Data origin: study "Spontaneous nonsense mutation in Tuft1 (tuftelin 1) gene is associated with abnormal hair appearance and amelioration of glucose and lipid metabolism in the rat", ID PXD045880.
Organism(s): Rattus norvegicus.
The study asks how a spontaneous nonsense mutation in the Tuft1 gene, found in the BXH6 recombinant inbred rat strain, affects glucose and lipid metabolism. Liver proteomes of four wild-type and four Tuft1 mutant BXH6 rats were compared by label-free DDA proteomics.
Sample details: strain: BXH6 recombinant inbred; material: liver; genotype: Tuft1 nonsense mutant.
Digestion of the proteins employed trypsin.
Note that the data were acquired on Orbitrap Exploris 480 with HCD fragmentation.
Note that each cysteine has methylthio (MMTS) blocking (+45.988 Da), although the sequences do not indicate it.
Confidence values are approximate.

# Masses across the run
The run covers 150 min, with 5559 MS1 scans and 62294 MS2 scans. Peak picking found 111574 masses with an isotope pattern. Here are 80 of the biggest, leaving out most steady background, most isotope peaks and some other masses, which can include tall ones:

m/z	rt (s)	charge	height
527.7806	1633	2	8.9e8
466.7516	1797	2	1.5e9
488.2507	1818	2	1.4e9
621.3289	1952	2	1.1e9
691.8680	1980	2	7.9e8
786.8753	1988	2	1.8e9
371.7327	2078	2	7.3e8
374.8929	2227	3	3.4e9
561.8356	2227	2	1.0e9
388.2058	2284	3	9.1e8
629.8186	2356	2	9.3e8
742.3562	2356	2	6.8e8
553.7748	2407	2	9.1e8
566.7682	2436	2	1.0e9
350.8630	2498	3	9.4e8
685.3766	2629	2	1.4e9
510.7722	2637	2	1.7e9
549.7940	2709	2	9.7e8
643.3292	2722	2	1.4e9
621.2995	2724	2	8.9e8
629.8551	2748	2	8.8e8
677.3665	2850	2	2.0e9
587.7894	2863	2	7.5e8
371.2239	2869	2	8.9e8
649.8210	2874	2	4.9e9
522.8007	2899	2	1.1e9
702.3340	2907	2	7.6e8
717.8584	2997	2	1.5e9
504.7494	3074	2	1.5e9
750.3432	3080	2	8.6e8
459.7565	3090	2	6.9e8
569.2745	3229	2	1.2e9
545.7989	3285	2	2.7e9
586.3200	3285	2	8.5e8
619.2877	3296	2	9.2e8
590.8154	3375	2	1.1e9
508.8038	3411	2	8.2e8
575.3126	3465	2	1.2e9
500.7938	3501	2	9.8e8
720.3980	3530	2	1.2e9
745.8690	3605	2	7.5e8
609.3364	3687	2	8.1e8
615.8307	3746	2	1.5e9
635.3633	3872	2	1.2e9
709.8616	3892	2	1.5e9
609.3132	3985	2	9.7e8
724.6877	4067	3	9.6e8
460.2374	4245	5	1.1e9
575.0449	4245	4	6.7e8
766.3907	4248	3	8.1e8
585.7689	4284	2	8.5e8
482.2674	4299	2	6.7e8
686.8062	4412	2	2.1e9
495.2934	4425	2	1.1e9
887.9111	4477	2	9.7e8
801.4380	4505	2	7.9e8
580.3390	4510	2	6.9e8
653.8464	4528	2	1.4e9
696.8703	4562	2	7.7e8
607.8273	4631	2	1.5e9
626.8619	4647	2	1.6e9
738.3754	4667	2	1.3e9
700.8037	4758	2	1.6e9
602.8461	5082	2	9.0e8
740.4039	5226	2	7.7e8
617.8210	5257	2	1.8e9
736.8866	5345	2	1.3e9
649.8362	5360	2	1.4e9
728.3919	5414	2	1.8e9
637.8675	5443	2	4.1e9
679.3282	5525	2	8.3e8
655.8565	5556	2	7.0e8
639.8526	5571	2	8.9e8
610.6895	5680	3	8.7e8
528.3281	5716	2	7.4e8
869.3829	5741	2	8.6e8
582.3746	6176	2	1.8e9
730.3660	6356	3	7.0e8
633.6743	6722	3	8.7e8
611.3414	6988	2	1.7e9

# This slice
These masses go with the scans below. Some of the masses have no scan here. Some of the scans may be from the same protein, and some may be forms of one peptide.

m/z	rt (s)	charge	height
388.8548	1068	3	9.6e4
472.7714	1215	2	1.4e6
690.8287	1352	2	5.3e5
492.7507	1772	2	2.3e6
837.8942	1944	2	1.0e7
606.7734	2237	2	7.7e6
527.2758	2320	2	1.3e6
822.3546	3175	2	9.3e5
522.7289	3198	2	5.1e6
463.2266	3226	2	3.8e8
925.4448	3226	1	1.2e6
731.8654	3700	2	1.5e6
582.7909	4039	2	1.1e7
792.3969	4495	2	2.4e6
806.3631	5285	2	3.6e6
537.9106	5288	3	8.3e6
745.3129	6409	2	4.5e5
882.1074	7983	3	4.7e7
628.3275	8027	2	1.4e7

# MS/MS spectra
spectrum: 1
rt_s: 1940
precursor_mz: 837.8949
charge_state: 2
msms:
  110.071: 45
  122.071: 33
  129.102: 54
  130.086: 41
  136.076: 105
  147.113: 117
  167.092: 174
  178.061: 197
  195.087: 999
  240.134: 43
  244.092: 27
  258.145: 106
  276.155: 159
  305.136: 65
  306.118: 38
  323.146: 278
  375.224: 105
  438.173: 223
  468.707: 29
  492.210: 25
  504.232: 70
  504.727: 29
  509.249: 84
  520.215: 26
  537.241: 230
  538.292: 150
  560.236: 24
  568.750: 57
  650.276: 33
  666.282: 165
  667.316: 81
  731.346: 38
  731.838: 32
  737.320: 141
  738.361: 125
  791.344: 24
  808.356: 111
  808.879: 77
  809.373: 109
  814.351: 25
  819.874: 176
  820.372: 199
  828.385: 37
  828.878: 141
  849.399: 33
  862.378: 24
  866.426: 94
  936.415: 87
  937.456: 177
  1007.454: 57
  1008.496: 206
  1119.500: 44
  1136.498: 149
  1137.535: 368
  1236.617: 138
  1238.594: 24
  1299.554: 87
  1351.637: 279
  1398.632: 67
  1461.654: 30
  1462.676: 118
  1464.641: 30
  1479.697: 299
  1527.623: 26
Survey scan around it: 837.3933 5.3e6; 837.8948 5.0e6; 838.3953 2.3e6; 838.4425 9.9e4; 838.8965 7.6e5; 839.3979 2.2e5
Top candidate: GHQDVEAAQAEYVEK isolated at M+1
P(correct): 0.90
Peak annotations:
- 195.087: b2
- 1137.535: y10
- 1479.697: y13
- 1351.637: y12
- 323.146: b3
- 537.241: b5
- 438.173: b4
- 1008.496: y9
- 937.456: y8
- 167.092: a2
- 666.282: b6
- 276.155: y2
- 538.292: y4
- 1136.498: b11
- 828.878: precursor-NH3++
- 737.320: b7
- 1236.617: y11
- 738.361: y6
- 1462.676: y13-NH3
- 147.113: y1
- 808.356: b8
- 809.373: y14++ isotope
- 258.145: y2-H2O
- 136.076: imm. Y
- 375.224: y3
- 866.426: y7
- 936.415: b9
- 1299.554: b12
- 509.249: a5
- 667.316: y12-H2O++
- 808.879: y14++
- 504.232: b10++
- 1398.632: b13
- 305.136: b3-H2O
- 568.750: b11++
- 1007.454: b10
- 129.102: y1-H2O
- 110.071: imm. H
- 130.086: y1-NH3
- 731.346: y13-H2O++
- 306.118: b3-NH3
- 828.385: precursor-H2O++
- 849.399: y7-NH3
- 650.276: b12++
- 731.838: y13-NH3++
- 468.707: b9++
- 244.092: int(QD)
- 520.215: b5-NH3
- 492.210: int(QAEY)
- 560.236: b11-NH3++

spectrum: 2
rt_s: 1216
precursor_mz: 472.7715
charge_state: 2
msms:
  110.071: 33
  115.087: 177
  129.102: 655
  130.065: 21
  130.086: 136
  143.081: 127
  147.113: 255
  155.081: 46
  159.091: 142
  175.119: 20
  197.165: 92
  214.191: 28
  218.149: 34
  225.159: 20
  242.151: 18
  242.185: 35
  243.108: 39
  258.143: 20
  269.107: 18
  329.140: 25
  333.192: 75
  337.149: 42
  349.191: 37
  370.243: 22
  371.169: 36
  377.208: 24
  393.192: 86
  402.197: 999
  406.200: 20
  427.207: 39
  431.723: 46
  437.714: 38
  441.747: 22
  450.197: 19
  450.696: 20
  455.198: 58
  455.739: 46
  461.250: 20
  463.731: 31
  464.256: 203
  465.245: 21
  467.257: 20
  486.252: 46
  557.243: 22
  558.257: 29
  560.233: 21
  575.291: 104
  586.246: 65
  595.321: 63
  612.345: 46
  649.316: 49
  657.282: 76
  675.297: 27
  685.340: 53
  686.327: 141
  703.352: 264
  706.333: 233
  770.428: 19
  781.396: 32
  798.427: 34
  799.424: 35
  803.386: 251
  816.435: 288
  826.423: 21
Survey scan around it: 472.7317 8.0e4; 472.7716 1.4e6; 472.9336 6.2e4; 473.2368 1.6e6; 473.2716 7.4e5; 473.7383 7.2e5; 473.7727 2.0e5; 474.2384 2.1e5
Top candidate: KIQNQWK
P(correct): 0.99
Peak annotations:
- 129.102: y1-H2O
- 816.435: y6
- 703.352: y5
- 147.113: y1
- 464.256: precursor-NH3++
- 159.091: imm. W
- 686.327: y5-NH3
- 130.086: y1-NH3
- 575.291: y4
- 333.192: y2
- 595.321: b5-NH3
- 612.345: b5
- 371.169: int(QNQ)
- 799.424: b6 isotope
- 242.185: b2
- 798.427: b6
- 781.396: b6-NH3
- 214.191: a2
- 557.243: int(QNQW)
- 370.243: b3
- 467.257: b4-NH3
- 461.250: y3
- 225.159: b2-NH3
- 770.428: a6

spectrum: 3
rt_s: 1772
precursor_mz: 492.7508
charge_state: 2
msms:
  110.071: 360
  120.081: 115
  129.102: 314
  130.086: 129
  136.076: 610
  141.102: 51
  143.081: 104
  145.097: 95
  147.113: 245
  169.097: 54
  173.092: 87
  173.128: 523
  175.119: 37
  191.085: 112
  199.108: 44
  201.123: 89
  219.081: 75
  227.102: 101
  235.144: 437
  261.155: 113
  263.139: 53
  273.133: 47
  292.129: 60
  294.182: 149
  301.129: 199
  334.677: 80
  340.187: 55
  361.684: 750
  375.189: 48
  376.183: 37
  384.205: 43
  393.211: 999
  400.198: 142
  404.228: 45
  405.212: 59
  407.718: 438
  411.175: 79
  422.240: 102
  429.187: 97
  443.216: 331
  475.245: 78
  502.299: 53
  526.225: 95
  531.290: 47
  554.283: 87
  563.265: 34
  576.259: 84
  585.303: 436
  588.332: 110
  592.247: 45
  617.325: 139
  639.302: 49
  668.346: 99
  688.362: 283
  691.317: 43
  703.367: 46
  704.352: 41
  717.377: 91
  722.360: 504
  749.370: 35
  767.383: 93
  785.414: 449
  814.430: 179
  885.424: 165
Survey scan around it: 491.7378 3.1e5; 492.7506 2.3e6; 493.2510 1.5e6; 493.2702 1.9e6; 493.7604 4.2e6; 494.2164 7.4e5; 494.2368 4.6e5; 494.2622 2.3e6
Top candidate: VYHYQFK
P(correct): 0.99
Peak annotations:
- 361.684: y5++
- 136.076: imm. Y
- 722.360: y5
- 235.144: a2
- 585.303: y4
- 110.071: imm. H
- 443.216: y6++
- 129.102: y1-H2O
- 147.113: y1
- 301.129: int(YH)
- 885.424: y6
- 294.182: y2
- 400.198: b3
- 130.086: y1-NH3
- 120.081: imm. F
- 422.240: y3
- 429.187: int(HYQ)
- 576.259: int(HYQF)
- 292.129: int(YQ)
- 405.212: y3-NH3
- 263.139: b2
- 273.133: int(YH-CO)
- 592.247: int(YHYQ)
- 404.228: y3-H2O
- 691.317: b5
- 563.265: b4

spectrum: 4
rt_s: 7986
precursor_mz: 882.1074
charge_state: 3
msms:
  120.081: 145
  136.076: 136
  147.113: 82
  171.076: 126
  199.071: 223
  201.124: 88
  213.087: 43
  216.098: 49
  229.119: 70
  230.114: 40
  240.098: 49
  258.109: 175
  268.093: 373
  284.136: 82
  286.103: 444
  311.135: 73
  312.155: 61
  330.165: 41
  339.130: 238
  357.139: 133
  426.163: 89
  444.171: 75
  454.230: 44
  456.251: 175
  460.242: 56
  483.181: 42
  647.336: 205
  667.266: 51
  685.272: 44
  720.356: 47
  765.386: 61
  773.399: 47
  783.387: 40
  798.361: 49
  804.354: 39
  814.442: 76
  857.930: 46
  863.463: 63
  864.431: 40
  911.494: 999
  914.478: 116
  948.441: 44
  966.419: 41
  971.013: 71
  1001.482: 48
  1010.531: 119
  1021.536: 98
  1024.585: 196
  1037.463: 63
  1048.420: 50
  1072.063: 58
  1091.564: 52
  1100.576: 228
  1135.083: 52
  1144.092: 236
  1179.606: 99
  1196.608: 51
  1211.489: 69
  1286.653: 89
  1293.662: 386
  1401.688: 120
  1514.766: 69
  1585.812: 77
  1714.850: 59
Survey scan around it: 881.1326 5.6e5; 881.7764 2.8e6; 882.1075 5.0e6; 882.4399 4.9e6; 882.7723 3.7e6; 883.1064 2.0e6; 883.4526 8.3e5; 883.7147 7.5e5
Top candidate: DLTYQVDMASQVPWFEQLAQFK
P(correct): 0.90
Peak annotations:
- 1293.662: y10
- 647.336: y10++
- 120.081: imm. F
- 136.076: imm. Y
- 1010.531: y8
- 201.124: a2
- 147.113: y1
- 229.119: b2
- 1037.463: b9
- 863.463: y7
- 312.155: b3-H2O
- 1196.608: y9
- 720.356: b6
- 966.419: b8
- 330.165: b3

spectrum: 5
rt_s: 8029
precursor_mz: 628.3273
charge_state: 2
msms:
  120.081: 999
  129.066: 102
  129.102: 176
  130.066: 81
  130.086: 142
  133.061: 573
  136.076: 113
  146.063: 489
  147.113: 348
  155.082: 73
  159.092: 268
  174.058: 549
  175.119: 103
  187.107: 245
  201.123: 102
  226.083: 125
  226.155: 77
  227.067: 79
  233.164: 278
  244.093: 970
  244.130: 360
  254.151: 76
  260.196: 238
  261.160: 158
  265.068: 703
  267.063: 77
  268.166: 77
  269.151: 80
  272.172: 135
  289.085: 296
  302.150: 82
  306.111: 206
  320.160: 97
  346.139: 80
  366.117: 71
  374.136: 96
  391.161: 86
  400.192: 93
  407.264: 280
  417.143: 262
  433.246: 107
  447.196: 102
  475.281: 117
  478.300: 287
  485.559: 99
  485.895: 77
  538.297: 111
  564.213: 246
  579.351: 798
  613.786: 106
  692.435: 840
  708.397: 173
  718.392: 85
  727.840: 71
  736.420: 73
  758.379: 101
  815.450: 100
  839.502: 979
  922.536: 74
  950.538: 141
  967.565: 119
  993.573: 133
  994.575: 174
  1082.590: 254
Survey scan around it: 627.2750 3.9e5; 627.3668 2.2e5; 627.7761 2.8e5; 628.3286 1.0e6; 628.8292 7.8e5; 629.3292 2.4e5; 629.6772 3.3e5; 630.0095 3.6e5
Top candidate: [Acetyl]-MDQFITAFLK
P(correct): 0.99
Peak annotations:
- 120.081: imm. F
- 839.502: y7
- 244.093: int(DQ)
- 692.435: y6
- 579.351: y5
- 174.058: b1
- 146.063: a1
- 147.113: y1
- 289.085: b2
- 478.300: y4
- 407.264: y3
- 233.164: int(FI-CO)
- 417.143: b3
- 1082.590: y9
- 564.213: b4
- 260.196: y2
- 129.102: y1-H2O
- 261.160: int(FI)
- 130.086: y1-NH3
- 950.538: y8-NH3
- 967.565: y8
- 475.281: y8-H2O++
- 433.246: int(FITA)
- 320.160: int(TAF)
- 391.161: int(DQF)
- 302.150: int(TAF-H2O)

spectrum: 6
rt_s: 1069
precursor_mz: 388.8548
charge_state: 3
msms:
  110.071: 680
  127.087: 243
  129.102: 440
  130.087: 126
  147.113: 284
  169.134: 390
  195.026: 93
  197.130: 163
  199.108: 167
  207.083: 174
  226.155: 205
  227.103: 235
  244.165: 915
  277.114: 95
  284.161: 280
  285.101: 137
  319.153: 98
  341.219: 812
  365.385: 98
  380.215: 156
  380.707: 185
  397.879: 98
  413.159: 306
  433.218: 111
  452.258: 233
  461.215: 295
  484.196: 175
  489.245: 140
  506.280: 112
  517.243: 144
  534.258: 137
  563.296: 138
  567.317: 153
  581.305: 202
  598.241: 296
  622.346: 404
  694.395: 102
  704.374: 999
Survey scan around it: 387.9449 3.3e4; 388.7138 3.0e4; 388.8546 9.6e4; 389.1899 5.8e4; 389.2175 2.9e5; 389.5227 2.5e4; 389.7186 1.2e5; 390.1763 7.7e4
Top candidate: HM[Oxidation]QANPEPPK
P(correct): 0.99
Peak annotations:
- 244.165: y2
- 341.219: y3
- 110.071: imm. H
- 129.102: y1-H2O
- 413.159: b3
- 598.241: b5
- 147.113: y1
- 284.161: y5++
- 227.103: int(PE)
- 452.258: y4-H2O
- 226.155: y2-H2O
- 484.196: b4
- 207.083: b3++
- 199.108: int(PE-CO)
- 567.317: y5
- 285.101: b2
- 130.087: y1-NH3

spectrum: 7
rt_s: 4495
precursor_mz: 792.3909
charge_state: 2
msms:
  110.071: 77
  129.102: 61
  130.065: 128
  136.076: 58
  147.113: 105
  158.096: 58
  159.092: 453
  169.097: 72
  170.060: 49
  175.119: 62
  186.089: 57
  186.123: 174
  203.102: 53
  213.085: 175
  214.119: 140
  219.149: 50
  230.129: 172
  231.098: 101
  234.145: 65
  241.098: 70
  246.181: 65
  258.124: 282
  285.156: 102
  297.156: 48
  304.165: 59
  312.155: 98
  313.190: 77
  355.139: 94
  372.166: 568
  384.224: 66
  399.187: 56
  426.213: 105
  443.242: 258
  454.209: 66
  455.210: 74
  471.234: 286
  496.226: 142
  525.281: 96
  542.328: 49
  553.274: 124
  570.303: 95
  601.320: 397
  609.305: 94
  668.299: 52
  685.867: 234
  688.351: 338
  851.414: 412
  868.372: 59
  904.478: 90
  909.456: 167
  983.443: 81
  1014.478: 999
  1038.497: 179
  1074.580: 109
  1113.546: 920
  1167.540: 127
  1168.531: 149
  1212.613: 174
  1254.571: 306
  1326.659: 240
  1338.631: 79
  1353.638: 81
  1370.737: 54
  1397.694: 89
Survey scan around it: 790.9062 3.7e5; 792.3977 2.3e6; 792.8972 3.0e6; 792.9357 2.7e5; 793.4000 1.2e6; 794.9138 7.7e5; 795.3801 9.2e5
Top candidate: WANVVYYSPEEVK
P(correct): 0.99
Peak annotations:
- 1014.478: y8
- 1113.546: y9
- 372.166: b3
- 159.092: imm. W
- 851.414: y7
- 601.320: y5
- 688.351: y6
- 471.234: b4
- 258.124: b2
- 443.242: a4
- 1326.659: y11
- 186.123: int(NV-CO)
- 1212.613: y10
- 230.129: a2
- 214.119: int(NV)
- 553.274: b5-NH3
- 147.113: y1
- 426.213: y7++
- 285.156: int(ANV)
- 570.303: b5
- 355.139: b3-NH3
- 1397.694: y12
- 455.210: int(PEEV)
- 454.209: b4-NH3
- 384.224: int(ANVV)
- 246.181: y2
- 129.102: y1-H2O
- 136.076: imm. Y
- 186.089: int(AN)

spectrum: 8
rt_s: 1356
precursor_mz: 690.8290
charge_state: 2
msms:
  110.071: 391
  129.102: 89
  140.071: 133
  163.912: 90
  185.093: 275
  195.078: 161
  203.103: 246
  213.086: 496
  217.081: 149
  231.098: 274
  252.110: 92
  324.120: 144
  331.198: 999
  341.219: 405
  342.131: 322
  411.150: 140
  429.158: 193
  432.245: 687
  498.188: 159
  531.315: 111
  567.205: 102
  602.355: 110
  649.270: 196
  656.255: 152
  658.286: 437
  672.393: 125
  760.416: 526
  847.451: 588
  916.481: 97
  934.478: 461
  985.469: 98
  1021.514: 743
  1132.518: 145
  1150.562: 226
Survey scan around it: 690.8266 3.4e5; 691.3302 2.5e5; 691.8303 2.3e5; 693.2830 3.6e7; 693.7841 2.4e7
Top candidate: ETESSSASAVTPSK
P(correct): 0.99
Peak annotations:
- 331.198: y3
- 1021.514: y11
- 432.245: y4
- 847.451: y9
- 760.416: y8
- 213.086: b2-H2O
- 934.478: y10
- 342.131: b3-H2O
- 185.093: int(PS)
- 231.098: b2
- 203.103: a2
- 1150.562: y12
- 429.158: b4-H2O
- 217.081: int(ES)
- 531.315: y5
- 602.355: y6
- 916.481: y10-H2O
- 129.102: y1-H2O

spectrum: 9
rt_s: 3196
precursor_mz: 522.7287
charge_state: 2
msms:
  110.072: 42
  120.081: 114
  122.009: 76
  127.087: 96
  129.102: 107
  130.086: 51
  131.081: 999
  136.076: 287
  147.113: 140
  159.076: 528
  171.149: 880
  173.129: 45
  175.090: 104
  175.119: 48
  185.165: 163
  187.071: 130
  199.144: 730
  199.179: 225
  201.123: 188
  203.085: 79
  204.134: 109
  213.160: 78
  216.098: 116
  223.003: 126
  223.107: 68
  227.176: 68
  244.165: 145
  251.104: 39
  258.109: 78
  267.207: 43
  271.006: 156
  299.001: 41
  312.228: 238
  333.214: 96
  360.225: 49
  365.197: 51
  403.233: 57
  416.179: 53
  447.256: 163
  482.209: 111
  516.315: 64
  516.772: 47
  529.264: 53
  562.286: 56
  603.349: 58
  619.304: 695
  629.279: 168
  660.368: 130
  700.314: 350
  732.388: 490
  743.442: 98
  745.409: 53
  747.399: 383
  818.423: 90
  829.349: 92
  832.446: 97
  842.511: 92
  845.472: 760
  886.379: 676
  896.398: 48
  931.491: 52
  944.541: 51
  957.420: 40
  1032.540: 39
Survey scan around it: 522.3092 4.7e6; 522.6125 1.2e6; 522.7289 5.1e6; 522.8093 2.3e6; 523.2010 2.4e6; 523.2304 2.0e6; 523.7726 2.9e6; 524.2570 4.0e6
Top candidate: SAGEAFCSVK
P(correct): 0.99
Peak annotations:
- 131.081: a2
- 886.379: y8
- 159.076: b2
- 700.314: y6
- 629.279: y5
- 147.113: y1
- 216.098: b3
- 120.081: imm. F
- 482.209: y4
- 129.102: y1-H2O
- 333.214: y3
- 258.109: int(AGE)
- 416.179: b5
- 130.086: y1-NH3
- 957.420: y9

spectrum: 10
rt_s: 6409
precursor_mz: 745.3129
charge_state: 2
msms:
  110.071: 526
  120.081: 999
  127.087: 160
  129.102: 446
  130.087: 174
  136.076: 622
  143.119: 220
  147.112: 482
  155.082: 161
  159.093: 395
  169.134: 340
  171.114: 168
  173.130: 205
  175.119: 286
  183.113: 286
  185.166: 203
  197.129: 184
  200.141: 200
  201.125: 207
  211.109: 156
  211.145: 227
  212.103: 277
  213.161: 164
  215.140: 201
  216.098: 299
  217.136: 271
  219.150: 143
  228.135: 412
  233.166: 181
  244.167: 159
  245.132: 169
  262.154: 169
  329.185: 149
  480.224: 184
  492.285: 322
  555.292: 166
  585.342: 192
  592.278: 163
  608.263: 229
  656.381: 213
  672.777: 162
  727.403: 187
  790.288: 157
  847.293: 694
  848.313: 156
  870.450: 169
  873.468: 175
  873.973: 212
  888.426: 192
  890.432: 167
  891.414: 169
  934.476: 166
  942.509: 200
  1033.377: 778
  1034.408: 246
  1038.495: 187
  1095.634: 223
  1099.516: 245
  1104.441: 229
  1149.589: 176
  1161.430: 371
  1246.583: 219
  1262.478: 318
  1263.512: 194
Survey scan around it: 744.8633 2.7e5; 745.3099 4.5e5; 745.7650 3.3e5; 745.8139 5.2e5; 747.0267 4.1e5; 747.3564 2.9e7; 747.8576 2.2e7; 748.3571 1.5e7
Top candidate: LNTGAWGCCPFTK
P(correct): 0.99
Peak annotations:
- 120.081: imm. F
- 1033.377: y8
- 847.293: y7
- 147.112: y1
- 129.102: y1-H2O
- 228.135: b2
- 159.093: imm. W
- 1161.430: y10
- 492.285: y4
- 1262.478: y11
- 200.141: a2
- 130.087: y1-NH3
- 790.288: y6
- 211.109: b2-NH3
- 329.185: b3

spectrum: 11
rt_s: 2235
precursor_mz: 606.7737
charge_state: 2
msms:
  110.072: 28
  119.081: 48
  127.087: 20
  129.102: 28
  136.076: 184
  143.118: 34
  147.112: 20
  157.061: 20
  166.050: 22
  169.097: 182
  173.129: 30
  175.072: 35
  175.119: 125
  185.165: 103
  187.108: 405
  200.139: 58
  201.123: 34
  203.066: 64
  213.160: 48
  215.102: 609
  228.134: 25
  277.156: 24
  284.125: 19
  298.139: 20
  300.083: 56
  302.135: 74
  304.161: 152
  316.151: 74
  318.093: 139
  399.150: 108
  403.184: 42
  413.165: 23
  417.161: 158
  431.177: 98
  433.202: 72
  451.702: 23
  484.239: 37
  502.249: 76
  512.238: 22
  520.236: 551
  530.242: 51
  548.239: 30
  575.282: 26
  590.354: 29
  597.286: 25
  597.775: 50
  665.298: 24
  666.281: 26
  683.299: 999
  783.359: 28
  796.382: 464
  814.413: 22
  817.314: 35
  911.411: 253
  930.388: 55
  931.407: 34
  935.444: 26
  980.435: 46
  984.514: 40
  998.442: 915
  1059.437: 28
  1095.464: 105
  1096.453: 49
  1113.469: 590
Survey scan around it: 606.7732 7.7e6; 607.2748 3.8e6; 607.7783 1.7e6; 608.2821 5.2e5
Top candidate: VDSDLYSEER
P(correct): 0.99
Peak annotations:
- 683.299: y5
- 998.442: y8
- 215.102: b2
- 1113.469: y9
- 520.236: y4
- 796.382: y6
- 187.108: a2
- 911.411: y7
- 136.076: imm. Y
- 417.161: b4
- 304.161: y2
- 318.093: int(DSD)
- 175.119: y1
- 399.150: b4-H2O
- 1095.464: y9-H2O
- 431.177: int(DSDL)
- 502.249: a5
- 302.135: b3
- 316.151: int(SDL)
- 433.202: y3
- 203.066: int(DS)
- 300.083: int(DSD-H2O)
- 530.242: b5
- 980.435: y8-H2O
- 175.072: int(DS-CO)
- 277.156: int(LY)
- 512.238: b5-H2O
- 298.139: int(SDL-H2O)
- 284.125: b3-H2O

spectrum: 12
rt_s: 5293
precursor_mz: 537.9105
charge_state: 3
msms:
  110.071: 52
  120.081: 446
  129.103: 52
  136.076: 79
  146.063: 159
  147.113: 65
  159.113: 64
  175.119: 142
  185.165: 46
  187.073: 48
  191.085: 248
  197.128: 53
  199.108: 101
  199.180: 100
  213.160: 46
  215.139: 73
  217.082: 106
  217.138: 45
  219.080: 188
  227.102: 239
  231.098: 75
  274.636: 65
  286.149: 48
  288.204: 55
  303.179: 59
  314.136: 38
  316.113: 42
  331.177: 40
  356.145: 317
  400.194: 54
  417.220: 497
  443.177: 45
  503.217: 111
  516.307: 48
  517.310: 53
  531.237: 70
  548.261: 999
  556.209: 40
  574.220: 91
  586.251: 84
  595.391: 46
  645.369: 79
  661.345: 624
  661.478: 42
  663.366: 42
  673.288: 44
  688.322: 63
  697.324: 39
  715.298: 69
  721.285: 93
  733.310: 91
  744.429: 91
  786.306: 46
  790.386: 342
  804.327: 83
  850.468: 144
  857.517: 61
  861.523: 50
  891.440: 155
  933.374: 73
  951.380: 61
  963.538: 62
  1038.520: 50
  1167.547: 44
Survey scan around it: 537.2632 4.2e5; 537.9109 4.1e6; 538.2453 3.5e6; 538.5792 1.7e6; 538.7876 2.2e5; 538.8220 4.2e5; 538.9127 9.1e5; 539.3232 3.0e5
Top candidate: MSPEEFTEIMNQR
P(correct): 0.99
Peak annotations:
- 548.261: y4
- 661.345: y5
- 417.220: y3
- 120.081: imm. F
- 790.386: y6
- 356.145: int(PEE)
- 191.085: a2
- 227.102: int(PE)
- 219.080: b2
- 891.440: y7
- 175.119: y1
- 503.217: int(PEEF)
- 199.108: int(PE-CO)
- 721.285: b6
- 574.220: b5
- 804.327: b7-H2O
- 231.098: int(TE)
- 933.374: b8-H2O
- 531.237: y4-NH3
- 274.636: y4++
- 688.322: y11-H2O++
- 951.380: b8
- 303.179: y2
- 400.194: y3-NH3
- 1038.520: y8
- 286.149: y2-NH3
- 443.177: int(SPEE)
- 1167.547: y9
- 556.209: b5-H2O
- 331.177: y5++
- 697.324: y11++
- 314.136: int(SPE)

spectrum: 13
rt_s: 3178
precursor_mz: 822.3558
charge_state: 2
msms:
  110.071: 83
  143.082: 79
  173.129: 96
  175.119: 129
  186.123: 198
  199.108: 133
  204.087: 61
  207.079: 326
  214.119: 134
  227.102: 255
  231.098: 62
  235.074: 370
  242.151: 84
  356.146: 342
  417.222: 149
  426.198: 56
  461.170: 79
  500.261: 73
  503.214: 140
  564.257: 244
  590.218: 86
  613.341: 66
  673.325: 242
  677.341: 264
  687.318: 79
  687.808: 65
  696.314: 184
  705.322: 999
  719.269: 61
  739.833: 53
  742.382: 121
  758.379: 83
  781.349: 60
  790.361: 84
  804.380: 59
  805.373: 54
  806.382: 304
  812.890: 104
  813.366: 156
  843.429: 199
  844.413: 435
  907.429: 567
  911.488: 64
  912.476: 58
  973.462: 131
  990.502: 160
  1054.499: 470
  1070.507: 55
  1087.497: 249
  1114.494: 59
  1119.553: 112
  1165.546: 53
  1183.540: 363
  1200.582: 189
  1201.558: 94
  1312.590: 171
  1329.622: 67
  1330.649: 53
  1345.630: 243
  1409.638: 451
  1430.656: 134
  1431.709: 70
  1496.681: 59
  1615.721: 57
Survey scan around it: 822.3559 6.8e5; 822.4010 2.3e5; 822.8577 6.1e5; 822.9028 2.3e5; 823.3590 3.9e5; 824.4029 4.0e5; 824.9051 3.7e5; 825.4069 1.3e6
Top candidate: M[Oxidation]SPEEFTEIM[Oxidation]NQR
P(correct): 0.99
Peak annotations:
- 705.322: y11++
- 907.429: y7
- 1054.499: y8
- 1409.638: y11
- 235.074: b2
- 1183.540: y9
- 356.146: int(PEE)
- 207.079: a2
- 806.382: y6
- 677.341: y5
- 227.102: int(PE)
- 564.257: y4
- 673.325: y11-CH4SO++
- 843.429: y7-CH4SO
- 696.314: y11-H2O++
- 1312.590: y10
- 990.502: y8-CH4SO
- 417.222: y3
- 503.214: int(PEEF)
- 199.108: int(PE-CO)
- 175.119: y1
- 742.382: y6-CH4SO
- 590.218: b5
- 790.361: precursor-CH4SO++
- 461.170: b4
- 500.261: y4-CH4SO
- 613.341: y5-CH4SO
- 231.098: int(TE)
- 719.269: b6-H2O
- 1496.681: y12
- 739.833: y12-H2O++

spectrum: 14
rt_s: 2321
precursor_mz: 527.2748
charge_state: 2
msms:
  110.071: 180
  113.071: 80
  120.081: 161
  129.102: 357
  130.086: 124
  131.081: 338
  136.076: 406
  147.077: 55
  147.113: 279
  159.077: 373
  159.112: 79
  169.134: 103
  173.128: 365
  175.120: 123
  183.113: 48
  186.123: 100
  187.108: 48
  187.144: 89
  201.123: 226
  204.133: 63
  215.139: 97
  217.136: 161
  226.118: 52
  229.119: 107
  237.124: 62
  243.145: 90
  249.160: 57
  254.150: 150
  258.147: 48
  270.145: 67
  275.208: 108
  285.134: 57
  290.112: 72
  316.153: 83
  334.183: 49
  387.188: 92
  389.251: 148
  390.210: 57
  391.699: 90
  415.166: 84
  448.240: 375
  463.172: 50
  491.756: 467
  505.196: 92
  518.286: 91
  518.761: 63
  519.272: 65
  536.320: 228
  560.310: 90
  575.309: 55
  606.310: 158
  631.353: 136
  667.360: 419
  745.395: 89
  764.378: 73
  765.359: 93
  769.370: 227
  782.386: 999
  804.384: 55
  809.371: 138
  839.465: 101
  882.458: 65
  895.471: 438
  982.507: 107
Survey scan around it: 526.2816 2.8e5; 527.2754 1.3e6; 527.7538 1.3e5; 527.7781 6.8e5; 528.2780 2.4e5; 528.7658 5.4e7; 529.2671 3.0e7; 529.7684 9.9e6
Top candidate: ASLDMFNKK
P(correct): 0.99
Peak annotations:
- 782.386: y6
- 491.756: y8++
- 895.471: y7
- 667.360: y5
- 448.240: y7++
- 159.077: b2
- 173.128: int(SL-CO)
- 129.102: y1-H2O
- 131.081: a2
- 147.113: y1
- 536.320: y4
- 201.123: int(SL)
- 120.081: imm. F
- 254.150: b3-H2O
- 389.251: y3
- 130.086: y1-NH3
- 275.208: y2
- 982.507: y8
- 229.119: int(LD)
- 765.359: y6-NH3
- 387.188: b4
- 243.145: int(NK)
- 391.699: y6++
- 316.153: int(SLD)
- 764.378: y6-H2O
- 518.761: precursor-NH3++
- 334.183: y5++
- 183.113: int(SL-H2O)

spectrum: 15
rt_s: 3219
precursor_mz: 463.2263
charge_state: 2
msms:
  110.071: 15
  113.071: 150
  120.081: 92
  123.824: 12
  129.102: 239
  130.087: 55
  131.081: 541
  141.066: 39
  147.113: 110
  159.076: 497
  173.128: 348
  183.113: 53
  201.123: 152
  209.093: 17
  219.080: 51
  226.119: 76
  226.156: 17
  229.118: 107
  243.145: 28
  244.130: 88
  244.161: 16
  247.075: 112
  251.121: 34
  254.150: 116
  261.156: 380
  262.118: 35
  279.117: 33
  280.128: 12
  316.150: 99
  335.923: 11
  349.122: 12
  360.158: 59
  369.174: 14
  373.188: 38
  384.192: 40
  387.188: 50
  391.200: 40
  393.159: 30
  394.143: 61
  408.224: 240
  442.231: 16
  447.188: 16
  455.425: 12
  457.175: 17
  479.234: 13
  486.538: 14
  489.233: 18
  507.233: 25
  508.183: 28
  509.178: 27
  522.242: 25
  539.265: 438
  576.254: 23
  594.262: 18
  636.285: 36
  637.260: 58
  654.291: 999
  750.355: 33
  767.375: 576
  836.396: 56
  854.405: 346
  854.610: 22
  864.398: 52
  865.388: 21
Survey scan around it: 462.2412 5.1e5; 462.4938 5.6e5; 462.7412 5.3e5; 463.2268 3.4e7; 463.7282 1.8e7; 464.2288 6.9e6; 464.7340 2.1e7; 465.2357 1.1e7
Against scan 14, the neutral mass is about 128.10 Da lighter. Shared peaks include scan 14's b2, b4 and y1. Moved by the same mass: scan 14's y3 to 261.156 (y2 here), y4 to 408.224 (y3 here), y5 to 539.265 (y4 here), y6 to 654.291 (y5 here), y7 to 767.375 (y6 here).
Top candidate: ASLDMFNK
P(correct): 0.99
Peak annotations:
- 654.291: y5
- 767.375: y6
- 131.081: a2
- 159.076: b2
- 539.265: y4
- 261.156: y2
- 173.128: int(SL-CO)
- 854.405: y7
- 408.224: y3
- 129.102: y1-H2O
- 201.123: int(SL)
- 254.150: b3-H2O
- 247.075: int(DM)
- 147.113: y1
- 229.118: int(LD)
- 316.150: int(SLD)
- 120.081: imm. F
- 244.130: y2-NH3
- 394.143: int(DMF)
- 360.158: int(LDM)
- 637.260: y5-NH3
- 836.396: y7-H2O
- 130.087: y1-NH3
- 183.113: int(SL-H2O)
- 219.080: int(DM-CO)
- 387.188: b4
- 391.200: y3-NH3
- 384.192: y6++
- 141.066: b2-H2O
- 636.285: y5-H2O
- 262.118: int(FN)
- 251.121: int(MF-CO)
- 279.117: int(MF)
- 750.355: y6-NH3
- 393.159: int(MFN)
- 243.145: y2-H2O
- 508.183: int(DMFN)
- 522.242: y4-NH3
- 447.188: int(SLDM)
- 369.174: b4-H2O

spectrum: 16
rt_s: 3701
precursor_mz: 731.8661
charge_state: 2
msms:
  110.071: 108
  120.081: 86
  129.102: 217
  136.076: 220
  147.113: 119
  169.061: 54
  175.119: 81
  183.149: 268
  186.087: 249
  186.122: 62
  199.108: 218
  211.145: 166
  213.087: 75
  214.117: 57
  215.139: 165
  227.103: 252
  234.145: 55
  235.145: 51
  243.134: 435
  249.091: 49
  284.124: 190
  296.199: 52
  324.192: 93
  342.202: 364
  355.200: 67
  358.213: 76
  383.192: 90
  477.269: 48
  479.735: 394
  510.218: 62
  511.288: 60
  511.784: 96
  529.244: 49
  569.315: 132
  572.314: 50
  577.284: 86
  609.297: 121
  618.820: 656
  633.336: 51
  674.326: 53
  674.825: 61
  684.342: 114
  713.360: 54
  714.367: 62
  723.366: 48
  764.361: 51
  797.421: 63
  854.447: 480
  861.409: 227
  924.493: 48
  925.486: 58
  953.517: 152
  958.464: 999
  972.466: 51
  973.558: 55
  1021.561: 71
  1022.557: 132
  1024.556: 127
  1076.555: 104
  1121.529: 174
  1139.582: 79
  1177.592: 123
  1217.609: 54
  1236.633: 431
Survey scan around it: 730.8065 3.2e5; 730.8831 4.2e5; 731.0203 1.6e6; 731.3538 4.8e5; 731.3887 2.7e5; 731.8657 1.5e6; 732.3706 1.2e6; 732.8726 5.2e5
Top candidate: ELVYPPGYNPEGK
P(correct): 0.99
Peak annotations:
- 958.464: y9
- 243.134: b2
- 479.735: y9++
- 342.202: b3
- 861.409: y8
- 136.076: imm. Y
- 129.102: y1-H2O
- 284.124: int(PEG)
- 1121.529: y10
- 215.139: a2
- 147.113: y1
- 324.192: b3-H2O
- 186.122: y2-H2O
- 764.361: y7
- 529.244: int(PPGYN)

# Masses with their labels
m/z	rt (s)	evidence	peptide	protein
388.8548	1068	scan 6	HM[Oxidation]QANPEPPK	Rsu1
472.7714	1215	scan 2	KIQNQWK	Hmgcs2
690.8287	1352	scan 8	ETESSSASAVTPSK	Usp14
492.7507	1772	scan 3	VYHYQFK	Lipc
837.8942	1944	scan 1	GHQDVEAAQAEYVEK isolated at M+1	-
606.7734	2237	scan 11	VDSDLYSEER	Ifi47
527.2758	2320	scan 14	ASLDMFNKK	Hmgcs2
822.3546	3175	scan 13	M[Oxidation]SPEEFTEIM[Oxidation]NQR	Hmgcs2
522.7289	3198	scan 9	SAGEAFCSVK	Ifi47
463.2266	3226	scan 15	ASLDMFNK	Hmgcs2
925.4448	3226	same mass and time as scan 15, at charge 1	ASLDMFNK	Hmgcs2
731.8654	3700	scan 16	ELVYPPGYNPEGK	G22p1
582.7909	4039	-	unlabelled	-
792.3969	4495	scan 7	WANVVYYSPEEVK	Pon2
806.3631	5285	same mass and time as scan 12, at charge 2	MSPEEFTEIMNQR	Hmgcs2
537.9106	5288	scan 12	MSPEEFTEIMNQR	Hmgcs2
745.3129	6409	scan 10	LNTGAWGCCPFTK	Grn
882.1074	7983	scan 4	DLTYQVDMASQVPWFEQLAQFK	a variant or close relative of Abcg8
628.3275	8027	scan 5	[Acetyl]-MDQFITAFLK	Ifi47

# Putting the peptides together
- Scans 2, 12, 13, 14 and 15: 4 peptides of Hydroxymethylglutaryl-CoA synthase, mitochondrial (Hmgcs2, P22791). These scans cover residues 276-282, 359-367 and 455-467 of its 508 residues.
- Scans 5, 9 and 11: 3 peptides of Interferon gamma inducible protein, isoform CRA_a (Ifi47, A6HDU9). These scans cover residues 13-22, 202-211 and 382-391 of its 432 residues.